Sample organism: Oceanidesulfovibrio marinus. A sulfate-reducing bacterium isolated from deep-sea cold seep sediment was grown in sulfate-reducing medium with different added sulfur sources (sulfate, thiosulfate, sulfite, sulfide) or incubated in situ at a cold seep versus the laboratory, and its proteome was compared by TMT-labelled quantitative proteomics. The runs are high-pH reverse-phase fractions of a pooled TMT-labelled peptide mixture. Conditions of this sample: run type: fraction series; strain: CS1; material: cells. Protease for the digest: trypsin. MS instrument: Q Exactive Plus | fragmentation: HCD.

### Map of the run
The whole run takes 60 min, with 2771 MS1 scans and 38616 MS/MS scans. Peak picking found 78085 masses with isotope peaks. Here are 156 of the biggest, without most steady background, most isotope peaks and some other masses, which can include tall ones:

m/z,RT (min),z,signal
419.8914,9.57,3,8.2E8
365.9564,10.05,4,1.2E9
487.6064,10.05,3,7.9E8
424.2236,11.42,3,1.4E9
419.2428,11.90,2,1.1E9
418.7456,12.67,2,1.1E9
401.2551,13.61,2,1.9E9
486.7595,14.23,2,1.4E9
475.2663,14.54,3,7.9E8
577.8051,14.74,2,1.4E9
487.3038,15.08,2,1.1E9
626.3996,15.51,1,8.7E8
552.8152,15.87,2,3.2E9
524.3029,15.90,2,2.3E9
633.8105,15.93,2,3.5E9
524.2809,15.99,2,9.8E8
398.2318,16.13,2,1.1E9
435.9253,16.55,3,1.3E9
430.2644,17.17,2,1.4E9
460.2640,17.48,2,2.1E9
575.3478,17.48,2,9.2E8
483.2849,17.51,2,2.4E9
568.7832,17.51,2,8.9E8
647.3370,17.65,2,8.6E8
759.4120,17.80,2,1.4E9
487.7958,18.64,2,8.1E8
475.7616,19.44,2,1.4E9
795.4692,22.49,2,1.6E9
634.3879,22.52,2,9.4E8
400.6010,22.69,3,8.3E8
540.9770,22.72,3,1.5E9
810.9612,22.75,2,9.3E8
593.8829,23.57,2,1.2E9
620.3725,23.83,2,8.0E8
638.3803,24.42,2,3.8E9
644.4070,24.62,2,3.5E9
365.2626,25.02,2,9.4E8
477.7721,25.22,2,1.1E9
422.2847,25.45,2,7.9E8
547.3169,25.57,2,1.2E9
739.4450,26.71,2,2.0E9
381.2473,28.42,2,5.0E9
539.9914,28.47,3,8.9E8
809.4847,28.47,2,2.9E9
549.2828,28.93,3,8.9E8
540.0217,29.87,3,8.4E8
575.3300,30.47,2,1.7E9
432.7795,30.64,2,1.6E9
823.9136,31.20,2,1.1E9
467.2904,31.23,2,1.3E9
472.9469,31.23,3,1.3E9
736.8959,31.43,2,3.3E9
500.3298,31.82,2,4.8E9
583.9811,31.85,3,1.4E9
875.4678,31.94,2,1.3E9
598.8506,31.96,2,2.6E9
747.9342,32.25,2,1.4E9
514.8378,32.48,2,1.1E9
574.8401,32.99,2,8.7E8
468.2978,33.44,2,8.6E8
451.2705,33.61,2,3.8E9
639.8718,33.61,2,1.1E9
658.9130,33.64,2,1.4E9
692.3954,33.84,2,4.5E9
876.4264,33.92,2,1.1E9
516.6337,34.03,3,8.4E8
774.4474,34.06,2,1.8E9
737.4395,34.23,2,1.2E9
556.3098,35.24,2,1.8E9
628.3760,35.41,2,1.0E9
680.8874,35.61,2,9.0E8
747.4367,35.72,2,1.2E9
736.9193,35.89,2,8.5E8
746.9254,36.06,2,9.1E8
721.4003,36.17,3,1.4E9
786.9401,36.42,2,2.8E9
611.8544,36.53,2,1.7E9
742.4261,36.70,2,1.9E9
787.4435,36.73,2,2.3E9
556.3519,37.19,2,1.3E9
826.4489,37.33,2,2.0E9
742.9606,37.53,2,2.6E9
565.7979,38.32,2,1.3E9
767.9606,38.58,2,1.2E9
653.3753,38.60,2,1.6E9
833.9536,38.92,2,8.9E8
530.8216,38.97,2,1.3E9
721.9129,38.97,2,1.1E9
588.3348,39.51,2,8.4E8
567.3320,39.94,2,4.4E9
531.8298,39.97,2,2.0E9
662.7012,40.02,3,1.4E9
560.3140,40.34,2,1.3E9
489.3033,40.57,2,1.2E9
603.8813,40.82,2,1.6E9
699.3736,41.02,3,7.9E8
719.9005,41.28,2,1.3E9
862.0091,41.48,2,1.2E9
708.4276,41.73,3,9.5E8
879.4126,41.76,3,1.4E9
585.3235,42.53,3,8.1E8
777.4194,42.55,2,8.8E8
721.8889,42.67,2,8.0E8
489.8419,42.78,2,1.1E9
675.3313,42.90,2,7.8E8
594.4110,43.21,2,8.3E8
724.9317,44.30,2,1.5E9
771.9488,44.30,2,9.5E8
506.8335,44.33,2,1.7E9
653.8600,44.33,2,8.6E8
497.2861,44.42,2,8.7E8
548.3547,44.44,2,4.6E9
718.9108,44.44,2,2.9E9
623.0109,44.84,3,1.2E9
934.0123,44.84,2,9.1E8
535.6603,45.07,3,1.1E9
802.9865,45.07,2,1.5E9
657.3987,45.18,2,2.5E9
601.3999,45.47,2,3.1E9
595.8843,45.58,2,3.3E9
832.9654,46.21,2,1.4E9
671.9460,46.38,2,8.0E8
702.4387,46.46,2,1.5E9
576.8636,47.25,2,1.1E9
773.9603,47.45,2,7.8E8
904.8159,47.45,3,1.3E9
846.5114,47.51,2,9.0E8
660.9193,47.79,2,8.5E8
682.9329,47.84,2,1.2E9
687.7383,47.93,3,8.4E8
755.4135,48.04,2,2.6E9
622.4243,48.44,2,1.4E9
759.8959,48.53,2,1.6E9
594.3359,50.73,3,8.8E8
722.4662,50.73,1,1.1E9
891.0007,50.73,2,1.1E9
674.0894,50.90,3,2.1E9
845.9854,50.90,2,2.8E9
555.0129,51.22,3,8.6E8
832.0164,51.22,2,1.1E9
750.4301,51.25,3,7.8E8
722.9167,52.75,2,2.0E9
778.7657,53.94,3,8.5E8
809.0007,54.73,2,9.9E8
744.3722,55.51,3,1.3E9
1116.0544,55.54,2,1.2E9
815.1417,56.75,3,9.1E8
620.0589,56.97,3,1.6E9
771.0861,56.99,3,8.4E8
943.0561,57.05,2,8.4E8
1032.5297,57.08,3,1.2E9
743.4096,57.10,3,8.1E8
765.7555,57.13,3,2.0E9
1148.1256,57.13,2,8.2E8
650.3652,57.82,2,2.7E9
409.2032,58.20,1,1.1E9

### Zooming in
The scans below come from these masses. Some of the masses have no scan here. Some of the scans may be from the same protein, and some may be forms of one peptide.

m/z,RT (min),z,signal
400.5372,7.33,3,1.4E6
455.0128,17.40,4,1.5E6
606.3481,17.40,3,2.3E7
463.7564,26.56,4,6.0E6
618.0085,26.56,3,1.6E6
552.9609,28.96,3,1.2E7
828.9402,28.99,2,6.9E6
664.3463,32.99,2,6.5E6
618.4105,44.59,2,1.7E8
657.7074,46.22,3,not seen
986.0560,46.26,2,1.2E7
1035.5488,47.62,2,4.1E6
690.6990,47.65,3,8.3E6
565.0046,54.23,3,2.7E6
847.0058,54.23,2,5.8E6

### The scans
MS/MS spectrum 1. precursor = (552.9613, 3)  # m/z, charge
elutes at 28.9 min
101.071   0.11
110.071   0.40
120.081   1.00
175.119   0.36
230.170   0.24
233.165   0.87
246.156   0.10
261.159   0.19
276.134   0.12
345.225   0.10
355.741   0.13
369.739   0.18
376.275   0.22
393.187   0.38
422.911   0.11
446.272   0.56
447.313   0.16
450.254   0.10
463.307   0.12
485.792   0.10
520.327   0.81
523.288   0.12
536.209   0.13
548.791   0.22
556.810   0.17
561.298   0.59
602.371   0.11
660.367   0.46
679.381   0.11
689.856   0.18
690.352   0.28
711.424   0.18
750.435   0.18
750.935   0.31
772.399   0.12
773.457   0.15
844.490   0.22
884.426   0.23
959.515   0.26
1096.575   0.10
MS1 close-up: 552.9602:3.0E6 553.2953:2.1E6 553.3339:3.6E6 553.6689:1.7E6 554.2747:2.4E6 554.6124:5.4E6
What it could be:
1. LFQTAHDAIVDTVAR [firm, 99%]
Protein: Small ribosomal subunit protein uS2 (rpsB, A0A6P1ZKW0)
Peak labels: Q immonium = 101.071; H immonium = 110.071; F immonium = 120.081; y1 = 175.119; a2 = 233.165; y2 = 246.156; b2 = 261.159; int. FQ = 276.134; y3 = 345.225; y4 = 446.272; b10 2+ = 548.791; b5 = 561.298; y6 = 660.367; y13-H2O 2+ = 689.856; y13-NH3 2+ = 690.352; y14 2+ = 772.399; y7 = 773.457; y8 = 844.490; b8 = 884.426; y9 = 959.515; b10 = 1096.575

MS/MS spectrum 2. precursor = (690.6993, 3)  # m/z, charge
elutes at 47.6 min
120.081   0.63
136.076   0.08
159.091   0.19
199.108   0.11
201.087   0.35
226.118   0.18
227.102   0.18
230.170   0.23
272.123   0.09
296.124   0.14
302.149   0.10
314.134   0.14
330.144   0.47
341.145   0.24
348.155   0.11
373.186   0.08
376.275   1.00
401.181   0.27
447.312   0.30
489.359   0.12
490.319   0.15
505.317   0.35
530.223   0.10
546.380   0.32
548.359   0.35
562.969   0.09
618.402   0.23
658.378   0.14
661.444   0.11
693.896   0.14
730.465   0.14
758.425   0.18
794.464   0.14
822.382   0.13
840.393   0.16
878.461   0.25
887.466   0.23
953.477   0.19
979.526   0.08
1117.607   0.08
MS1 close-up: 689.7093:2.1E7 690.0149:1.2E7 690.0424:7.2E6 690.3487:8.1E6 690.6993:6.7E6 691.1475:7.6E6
What it could be:
1. [+229.1629]-DGSYTSLPESWLEK[+229.1629] [good, 90%]
Protein: ATP-dependent helicase (DQK91_13335, A0A6P1ZEV6)
Peak labels: Y immonium = 136.076; W immonium = 159.091; whole tag = 230.170; int. PES-H2O = 296.124; int. PES = 314.134; y1 = 376.275; y2 = 505.317; y3 = 618.402; b6-H2O = 822.382; b6 = 840.393; b7 = 953.477; y7 = 1117.607

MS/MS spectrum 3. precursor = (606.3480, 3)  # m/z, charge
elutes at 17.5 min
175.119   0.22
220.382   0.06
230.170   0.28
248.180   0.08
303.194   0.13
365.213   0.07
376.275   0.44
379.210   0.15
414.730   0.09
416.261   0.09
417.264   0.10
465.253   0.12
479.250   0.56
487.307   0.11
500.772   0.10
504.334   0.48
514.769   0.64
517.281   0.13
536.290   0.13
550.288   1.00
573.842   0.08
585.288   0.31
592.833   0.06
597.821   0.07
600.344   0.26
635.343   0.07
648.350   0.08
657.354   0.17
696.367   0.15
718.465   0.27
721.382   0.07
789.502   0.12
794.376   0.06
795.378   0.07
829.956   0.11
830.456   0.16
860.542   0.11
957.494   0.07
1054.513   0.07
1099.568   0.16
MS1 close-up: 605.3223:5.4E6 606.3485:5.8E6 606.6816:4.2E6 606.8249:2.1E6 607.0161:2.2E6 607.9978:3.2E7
What it could be:
1. [+229.1629]-RNQEAEAALTQK[+229.1629] [firm, 99%]
Protein: ATP-dependent helicase (DQK91_13335, A0A6P1ZEV6)
Peak labels: whole tag = 230.170; y3 2+ = 303.194; y1 = 376.275; b4 2+ = 379.210; b5 2+ = 414.730; b6 2+ = 479.250; y2-NH3 = 487.307; y2 = 504.334; b7 2+ = 514.769; b8 2+ = 550.288; b9-H2O 2+ = 597.821; precursor-H2O 3+ = 600.344; b10-H2O 2+ = 648.350; b10 2+ = 657.354; y4 = 718.465; b11 2+ = 721.382; y5 = 789.502; y6 = 860.542; b6 = 957.494; b8 = 1099.568

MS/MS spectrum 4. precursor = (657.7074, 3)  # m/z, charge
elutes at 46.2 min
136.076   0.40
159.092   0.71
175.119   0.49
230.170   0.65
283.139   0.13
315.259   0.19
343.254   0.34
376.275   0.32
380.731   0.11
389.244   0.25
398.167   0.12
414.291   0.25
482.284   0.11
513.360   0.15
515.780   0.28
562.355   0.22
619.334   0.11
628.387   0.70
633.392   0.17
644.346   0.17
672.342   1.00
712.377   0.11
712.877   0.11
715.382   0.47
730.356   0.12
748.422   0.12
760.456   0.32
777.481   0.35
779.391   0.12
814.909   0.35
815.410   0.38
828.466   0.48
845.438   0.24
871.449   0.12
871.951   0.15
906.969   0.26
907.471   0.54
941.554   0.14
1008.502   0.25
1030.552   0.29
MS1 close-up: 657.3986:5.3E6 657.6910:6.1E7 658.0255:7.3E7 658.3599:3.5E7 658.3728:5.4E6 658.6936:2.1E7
What it could be:
1. [+229.1629]-DVAEAIIPGQDAWK[+229.1629] [firm, 99%]
Protein: ATP-dependent helicase (DQK91_13335, A0A6P1ZEV6)
Peak labels: W immonium = 159.092; whole tag = 230.170; int. PGQ = 283.139; y1 = 376.275; int. PGQD = 398.167; y7 2+ = 515.780; y2 = 562.355; y3 = 633.392; b4 = 644.346; b5 = 715.382; y4 = 748.422; b6 = 828.466; b7 = 941.554; y7 = 1030.552

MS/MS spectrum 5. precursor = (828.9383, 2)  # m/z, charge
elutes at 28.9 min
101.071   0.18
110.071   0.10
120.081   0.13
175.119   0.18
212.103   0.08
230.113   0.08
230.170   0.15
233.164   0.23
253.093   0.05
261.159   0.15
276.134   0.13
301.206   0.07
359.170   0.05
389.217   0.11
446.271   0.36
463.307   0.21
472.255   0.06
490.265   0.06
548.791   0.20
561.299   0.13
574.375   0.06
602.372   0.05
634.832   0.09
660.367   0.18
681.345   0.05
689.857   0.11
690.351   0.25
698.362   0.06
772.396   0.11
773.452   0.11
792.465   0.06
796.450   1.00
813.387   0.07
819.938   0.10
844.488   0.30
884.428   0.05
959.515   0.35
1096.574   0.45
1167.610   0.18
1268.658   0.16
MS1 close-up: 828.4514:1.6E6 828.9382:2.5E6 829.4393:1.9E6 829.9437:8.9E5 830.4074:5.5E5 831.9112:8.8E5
Same neutral mass as scan 1, at another charge and at about the same time. Recurring here: that scan's b10 2+, y1, y4, y6, y7, y8, y9 and y14 2+.
What it could be:
1. LFQTAHDAIVDTVAR [firm, 99%]
Protein: Small ribosomal subunit protein uS2 (rpsB, A0A6P1ZKW0)
Peak labels: Q immonium = 101.071; H immonium = 110.071; F immonium = 120.081; y1 = 175.119; int. QT-H2O = 212.103; int. QT = 230.113; a2 = 233.164; int. HD = 253.093; b2 = 261.159; int. FQ = 276.134; b3 = 389.217; y4 = 446.271; b4-H2O = 472.255; b4 = 490.265; b10 2+ = 548.791; b5 = 561.299; y12 2+ = 634.832; y6 = 660.367; y13-H2O 2+ = 689.857; y13-NH3 2+ = 690.351; b6 = 698.362; y14 2+ = 772.396; y7 = 773.452; b7 = 813.387; precursor-H2O 2+ = 819.938; y8 = 844.488; b8 = 884.428; y9 = 959.515; b10 = 1096.574; y11 = 1167.610; y12 = 1268.658

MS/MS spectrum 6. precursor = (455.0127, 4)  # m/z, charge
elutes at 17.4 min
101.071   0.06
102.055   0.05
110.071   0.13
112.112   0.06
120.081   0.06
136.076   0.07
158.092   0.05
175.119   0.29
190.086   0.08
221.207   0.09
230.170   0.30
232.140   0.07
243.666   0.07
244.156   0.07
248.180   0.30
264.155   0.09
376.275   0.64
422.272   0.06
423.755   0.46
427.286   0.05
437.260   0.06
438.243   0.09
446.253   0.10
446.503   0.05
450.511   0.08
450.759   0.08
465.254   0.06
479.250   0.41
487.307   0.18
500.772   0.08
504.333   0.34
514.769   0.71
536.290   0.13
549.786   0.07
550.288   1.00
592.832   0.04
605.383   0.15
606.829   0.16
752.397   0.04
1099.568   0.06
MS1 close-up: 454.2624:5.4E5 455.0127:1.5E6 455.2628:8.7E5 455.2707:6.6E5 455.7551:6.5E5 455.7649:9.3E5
The same neutral mass as scan 3, in a different charge state and at about the same time. Shared peaks include scan 3's b6 2+, b7 2+, b8, b8 2+, y1 and y2.
What it could be:
1. [+229.1629]-RNQEAEAALTQK[+229.1629] [firm, 99%]
Protein: ATP-dependent helicase (DQK91_13335, A0A6P1ZEV6)
Peak labels: Q immonium = 101.071; E immonium = 102.055; whole tag = 230.170; y2-NH3 2+ = 244.156; y1 = 376.275; precursor-H2O 4+ = 450.511; precursor-NH3 4+ = 450.759; b6 2+ = 479.250; y2-NH3 = 487.307; y2 = 504.333; b7 2+ = 514.769; b8 2+ = 550.288; y3 = 605.383; b9 2+ = 606.829; b8 = 1099.568

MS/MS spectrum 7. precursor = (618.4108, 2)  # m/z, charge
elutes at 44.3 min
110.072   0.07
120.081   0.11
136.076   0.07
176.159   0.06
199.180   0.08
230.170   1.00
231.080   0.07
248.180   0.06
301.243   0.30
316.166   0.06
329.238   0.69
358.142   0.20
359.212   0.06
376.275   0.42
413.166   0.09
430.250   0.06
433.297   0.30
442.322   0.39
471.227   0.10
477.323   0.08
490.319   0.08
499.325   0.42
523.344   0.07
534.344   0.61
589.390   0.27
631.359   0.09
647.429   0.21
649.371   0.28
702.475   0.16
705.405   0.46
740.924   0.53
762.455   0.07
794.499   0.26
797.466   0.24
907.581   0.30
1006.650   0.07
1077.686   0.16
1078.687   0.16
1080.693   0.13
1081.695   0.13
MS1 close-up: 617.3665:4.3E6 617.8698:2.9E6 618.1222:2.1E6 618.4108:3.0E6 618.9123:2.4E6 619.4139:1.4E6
What it could be:
1. [+229.1629]-VIFIGTK[+229.1629] [firm, 99%]
Protein: Small ribosomal subunit protein uS2 (rpsB, A0A6P1ZKW0)
Peak labels: F immonium = 120.081; whole tag = 230.170; a1 = 301.243; b1 = 329.238; y1 = 376.275; b2 = 442.322; y2 = 477.323; y3 = 534.344; b3 = 589.390; y4 = 647.429; b4 = 702.475; y5 = 794.499; y6 = 907.581

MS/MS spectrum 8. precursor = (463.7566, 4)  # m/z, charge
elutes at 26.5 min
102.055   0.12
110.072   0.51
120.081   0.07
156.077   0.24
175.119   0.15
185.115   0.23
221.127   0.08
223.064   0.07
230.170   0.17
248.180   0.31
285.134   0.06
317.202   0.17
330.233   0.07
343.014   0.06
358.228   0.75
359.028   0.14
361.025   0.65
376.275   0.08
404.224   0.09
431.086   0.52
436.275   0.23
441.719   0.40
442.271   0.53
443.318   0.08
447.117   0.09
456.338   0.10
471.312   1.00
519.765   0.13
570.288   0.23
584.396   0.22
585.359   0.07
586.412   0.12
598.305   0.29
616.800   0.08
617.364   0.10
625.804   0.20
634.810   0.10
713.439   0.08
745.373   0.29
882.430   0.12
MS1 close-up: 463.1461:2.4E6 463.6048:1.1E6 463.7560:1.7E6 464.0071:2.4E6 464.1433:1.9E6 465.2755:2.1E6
What it could be:
1. [+229.1629]-QLLETGVHFGHQTR [firm, 99%]
Protein: Small ribosomal subunit protein uS2 (rpsB, A0A6P1ZKW0)
Peak labels: E immonium = 102.055; H immonium = 110.072; F immonium = 120.081; y1 = 175.119; whole tag = 230.170; int. HF = 285.134; a1 = 330.233; b1 = 358.228; y3 = 404.224; y7 2+ = 441.719; a2 = 443.318; b2 = 471.312; y9 2+ = 519.765; y10 2+ = 570.288; b3 = 584.396; y5 = 598.305; y11-H2O 2+ = 625.804; y11 2+ = 634.810; b4 = 713.439; y6 = 745.373; y7 = 882.430

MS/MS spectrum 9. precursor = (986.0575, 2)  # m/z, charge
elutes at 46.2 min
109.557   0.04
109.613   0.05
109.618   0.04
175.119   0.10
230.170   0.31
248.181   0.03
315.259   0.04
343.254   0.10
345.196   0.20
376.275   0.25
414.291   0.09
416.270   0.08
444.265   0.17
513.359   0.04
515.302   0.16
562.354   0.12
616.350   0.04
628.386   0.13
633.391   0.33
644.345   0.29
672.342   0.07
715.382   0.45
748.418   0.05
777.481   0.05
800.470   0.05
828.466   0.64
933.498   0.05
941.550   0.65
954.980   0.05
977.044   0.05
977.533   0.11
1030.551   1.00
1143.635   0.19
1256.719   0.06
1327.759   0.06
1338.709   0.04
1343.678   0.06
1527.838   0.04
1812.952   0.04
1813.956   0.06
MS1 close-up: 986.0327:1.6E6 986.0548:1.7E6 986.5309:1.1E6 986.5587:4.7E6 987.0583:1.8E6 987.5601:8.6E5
The same neutral mass as scan 4, in a different charge state and at about the same time. Shared peaks include that scan's b5, b6, b7, y1, y2, y3, y4 and y7.
What it could be:
1. [+229.1629]-DVAEAIIPGQDAWK[+229.1629] [firm, 99%]
Protein: ATP-dependent helicase (DQK91_13335, A0A6P1ZEV6)
Peak labels: whole tag = 230.170; b1 = 345.196; y1 = 376.275; a2 = 416.270; b2 = 444.265; b3 = 515.302; y2 = 562.354; a4 = 616.350; y3 = 633.391; b4 = 644.345; b5 = 715.382; y4 = 748.418; a6 = 800.470; b6 = 828.466; y6 = 933.498; b7 = 941.550; precursor-H2O 2+ = 977.044; precursor-NH3 2+ = 977.533; y7 = 1030.551; y8 = 1143.635; y9 = 1256.719; y10 = 1327.759; b11 = 1338.709; y12 = 1527.838

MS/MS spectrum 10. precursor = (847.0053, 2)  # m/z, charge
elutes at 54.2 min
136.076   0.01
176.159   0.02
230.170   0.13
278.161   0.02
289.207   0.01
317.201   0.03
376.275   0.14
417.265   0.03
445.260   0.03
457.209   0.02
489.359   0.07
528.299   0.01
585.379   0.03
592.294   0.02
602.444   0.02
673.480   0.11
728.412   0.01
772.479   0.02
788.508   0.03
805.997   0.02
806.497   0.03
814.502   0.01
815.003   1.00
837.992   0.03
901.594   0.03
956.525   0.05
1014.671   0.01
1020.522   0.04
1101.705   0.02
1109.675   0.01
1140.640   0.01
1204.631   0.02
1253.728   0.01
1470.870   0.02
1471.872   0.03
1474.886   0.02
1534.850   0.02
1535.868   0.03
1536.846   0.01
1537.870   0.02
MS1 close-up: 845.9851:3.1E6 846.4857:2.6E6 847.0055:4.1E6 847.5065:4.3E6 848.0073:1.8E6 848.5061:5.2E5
What it could be:
1. [+229.1629]-SQM[+15.9949]SILDALLK[+229.1629] [firm, 99%]
Protein: ATP-dependent helicase (DQK91_13335, A0A6P1ZEV6)
Peak labels: whole tag = 230.170; a1 = 289.207; b1 = 317.201; y1 = 376.275; a2 = 417.265; b2 = 445.260; y2 = 489.359; b3-CH4SO = 528.299; b3 = 592.294; y3 = 602.444; y4 = 673.480; b5-CH4SO = 728.412; y5 = 788.508; precursor-CH4SO 2+ = 815.003; precursor-H2O 2+ = 837.992; y6 = 901.594; b7-CH4SO = 956.525; y7 = 1014.671; b7 = 1020.522; y8 = 1101.705; b9-CH4SO = 1140.640; b9 = 1204.631; b10-CH4SO = 1253.728

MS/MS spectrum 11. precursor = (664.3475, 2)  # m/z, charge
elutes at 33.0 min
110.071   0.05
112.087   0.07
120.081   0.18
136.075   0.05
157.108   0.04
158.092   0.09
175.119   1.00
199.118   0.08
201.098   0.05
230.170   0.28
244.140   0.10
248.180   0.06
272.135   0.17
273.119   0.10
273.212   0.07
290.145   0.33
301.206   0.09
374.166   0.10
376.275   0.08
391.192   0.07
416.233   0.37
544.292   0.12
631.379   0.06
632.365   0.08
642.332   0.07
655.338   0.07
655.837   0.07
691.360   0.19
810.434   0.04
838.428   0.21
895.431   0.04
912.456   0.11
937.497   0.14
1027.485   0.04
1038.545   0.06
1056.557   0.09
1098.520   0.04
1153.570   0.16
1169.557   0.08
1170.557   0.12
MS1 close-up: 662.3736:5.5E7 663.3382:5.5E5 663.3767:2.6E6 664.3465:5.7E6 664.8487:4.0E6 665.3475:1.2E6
What it could be:
1. [+229.1629]-ADQFFVTN[+0.9840]R [firm, 99%]
Protein: Small ribosomal subunit protein uS2 (rpsB, A0A6P1ZKW0)
Peak labels: R-NH3 immonium = 112.087; F immonium = 120.081; y1-H2O = 157.108; y1-NH3 = 158.092; y1 = 175.119; whole tag = 230.170; y2-H2O = 272.135; y2-NH3 = 273.119; a1 = 273.212; y2 = 290.145; b1 = 301.206; y3-NH3 = 374.166; y3 = 391.192; b2 = 416.233; b3 = 544.292; precursor-H2O 2+ = 655.338; precursor-NH3 2+ = 655.837; b4 = 691.360; a5 = 810.434; b5 = 838.428; y7-NH3 = 895.431; y7 = 912.456; b6 = 937.497; y8 = 1027.485; b7 = 1038.545; b8 = 1153.570

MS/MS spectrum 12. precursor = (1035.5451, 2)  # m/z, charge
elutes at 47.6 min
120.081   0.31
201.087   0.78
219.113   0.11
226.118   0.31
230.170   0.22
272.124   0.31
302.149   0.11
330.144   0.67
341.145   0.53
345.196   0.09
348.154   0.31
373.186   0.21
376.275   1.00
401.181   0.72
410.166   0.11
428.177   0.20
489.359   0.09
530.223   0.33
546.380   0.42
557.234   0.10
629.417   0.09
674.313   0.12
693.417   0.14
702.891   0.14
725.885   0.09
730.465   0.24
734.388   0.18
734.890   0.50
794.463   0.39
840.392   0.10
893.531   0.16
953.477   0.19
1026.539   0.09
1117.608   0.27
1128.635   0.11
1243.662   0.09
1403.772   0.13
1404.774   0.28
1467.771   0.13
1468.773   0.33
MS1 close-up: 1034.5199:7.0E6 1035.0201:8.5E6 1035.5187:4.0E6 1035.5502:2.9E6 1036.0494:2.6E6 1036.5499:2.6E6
The same neutral mass as scan 2, at another charge and at about the same time. The peaks in common include that scan's b6, b7, y1 and y7.
What it could be:
1. [+229.1629]-DGSYTSLPESWLEK[+229.1629] [good, 90%]
Protein: ATP-dependent helicase (DQK91_13335, A0A6P1ZEV6)
Peak labels: whole tag = 230.170; b1 = 345.196; y1 = 376.275; b6 = 840.392; b7 = 953.477; precursor-H2O 2+ = 1026.539; y7 = 1117.608

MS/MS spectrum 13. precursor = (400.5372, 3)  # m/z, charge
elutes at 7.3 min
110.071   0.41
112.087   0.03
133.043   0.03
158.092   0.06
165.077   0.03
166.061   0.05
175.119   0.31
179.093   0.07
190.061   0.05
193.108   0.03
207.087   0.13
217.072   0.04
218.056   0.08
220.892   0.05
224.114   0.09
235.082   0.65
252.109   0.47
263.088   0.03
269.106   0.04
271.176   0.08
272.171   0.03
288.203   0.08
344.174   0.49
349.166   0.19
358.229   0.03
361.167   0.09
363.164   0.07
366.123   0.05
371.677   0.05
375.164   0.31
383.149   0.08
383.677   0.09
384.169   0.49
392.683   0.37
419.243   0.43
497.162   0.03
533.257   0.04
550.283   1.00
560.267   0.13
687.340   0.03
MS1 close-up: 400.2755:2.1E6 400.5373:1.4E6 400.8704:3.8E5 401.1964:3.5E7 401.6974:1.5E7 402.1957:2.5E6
What it could be:
1. [+229.1629]-QIC[+57.0215]C[+57.0215]HPR [good, 90%]
Protein: ATP-dependent helicase (DQK91_13335, A0A6P1ZEV6)
Peak labels: H immonium = 110.071; R-NH3 immonium = 112.087; C(cam) immonium = 133.043; y1-NH3 = 158.092; y1 = 175.119; y2 = 272.171; b1 = 358.229

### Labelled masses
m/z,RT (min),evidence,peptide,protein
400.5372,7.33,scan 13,[+229.1629]-QIC[+57.0215]C[+57.0215]HPR,ATP-dependent helicase (A0A6P1ZEV6)
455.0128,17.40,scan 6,[+229.1629]-RNQEAEAALTQK[+229.1629],ATP-dependent helicase (A0A6P1ZEV6)
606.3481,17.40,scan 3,[+229.1629]-RNQEAEAALTQK[+229.1629],ATP-dependent helicase (A0A6P1ZEV6)
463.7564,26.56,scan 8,[+229.1629]-QLLETGVHFGHQTR,rpsB
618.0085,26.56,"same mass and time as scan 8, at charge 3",[+229.1629]-QLLETGVHFGHQTR,rpsB
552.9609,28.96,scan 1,LFQTAHDAIVDTVAR,rpsB
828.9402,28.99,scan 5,LFQTAHDAIVDTVAR,rpsB
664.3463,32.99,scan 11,[+229.1629]-ADQFFVTN[+0.9840]R,rpsB
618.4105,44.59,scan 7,[+229.1629]-VIFIGTK[+229.1629],rpsB
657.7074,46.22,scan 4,[+229.1629]-DVAEAIIPGQDAWK[+229.1629],ATP-dependent helicase (A0A6P1ZEV6)
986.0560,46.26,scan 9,[+229.1629]-DVAEAIIPGQDAWK[+229.1629],ATP-dependent helicase (A0A6P1ZEV6)
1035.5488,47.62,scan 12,[+229.1629]-DGSYTSLPESWLEK[+229.1629],ATP-dependent helicase (A0A6P1ZEV6)
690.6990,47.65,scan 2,[+229.1629]-DGSYTSLPESWLEK[+229.1629],ATP-dependent helicase (A0A6P1ZEV6)
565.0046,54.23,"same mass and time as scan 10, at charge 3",[+229.1629]-SQM[+15.9949]SILDALLK[+229.1629],ATP-dependent helicase (A0A6P1ZEV6)
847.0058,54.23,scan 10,[+229.1629]-SQM[+15.9949]SILDALLK[+229.1629],ATP-dependent helicase (A0A6P1ZEV6)

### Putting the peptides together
- Scans 1, 5, 7, 8 and 11: 4 peptides of Small ribosomal subunit protein uS2 (rpsB, A0A6P1ZKW0). These scans cover residues 8-21, 49-63, 67-73 and 87-95 of its 313 residues.
- Scans 2, 3, 4, 6, 9, 10, 12 and 13: 5 peptides of ATP-dependent helicase (DQK91_13335, A0A6P1ZEV6). These scans cover residues 411-422, 524-537, 868-878, 881-887 and 1043-1056 of its 1069 residues.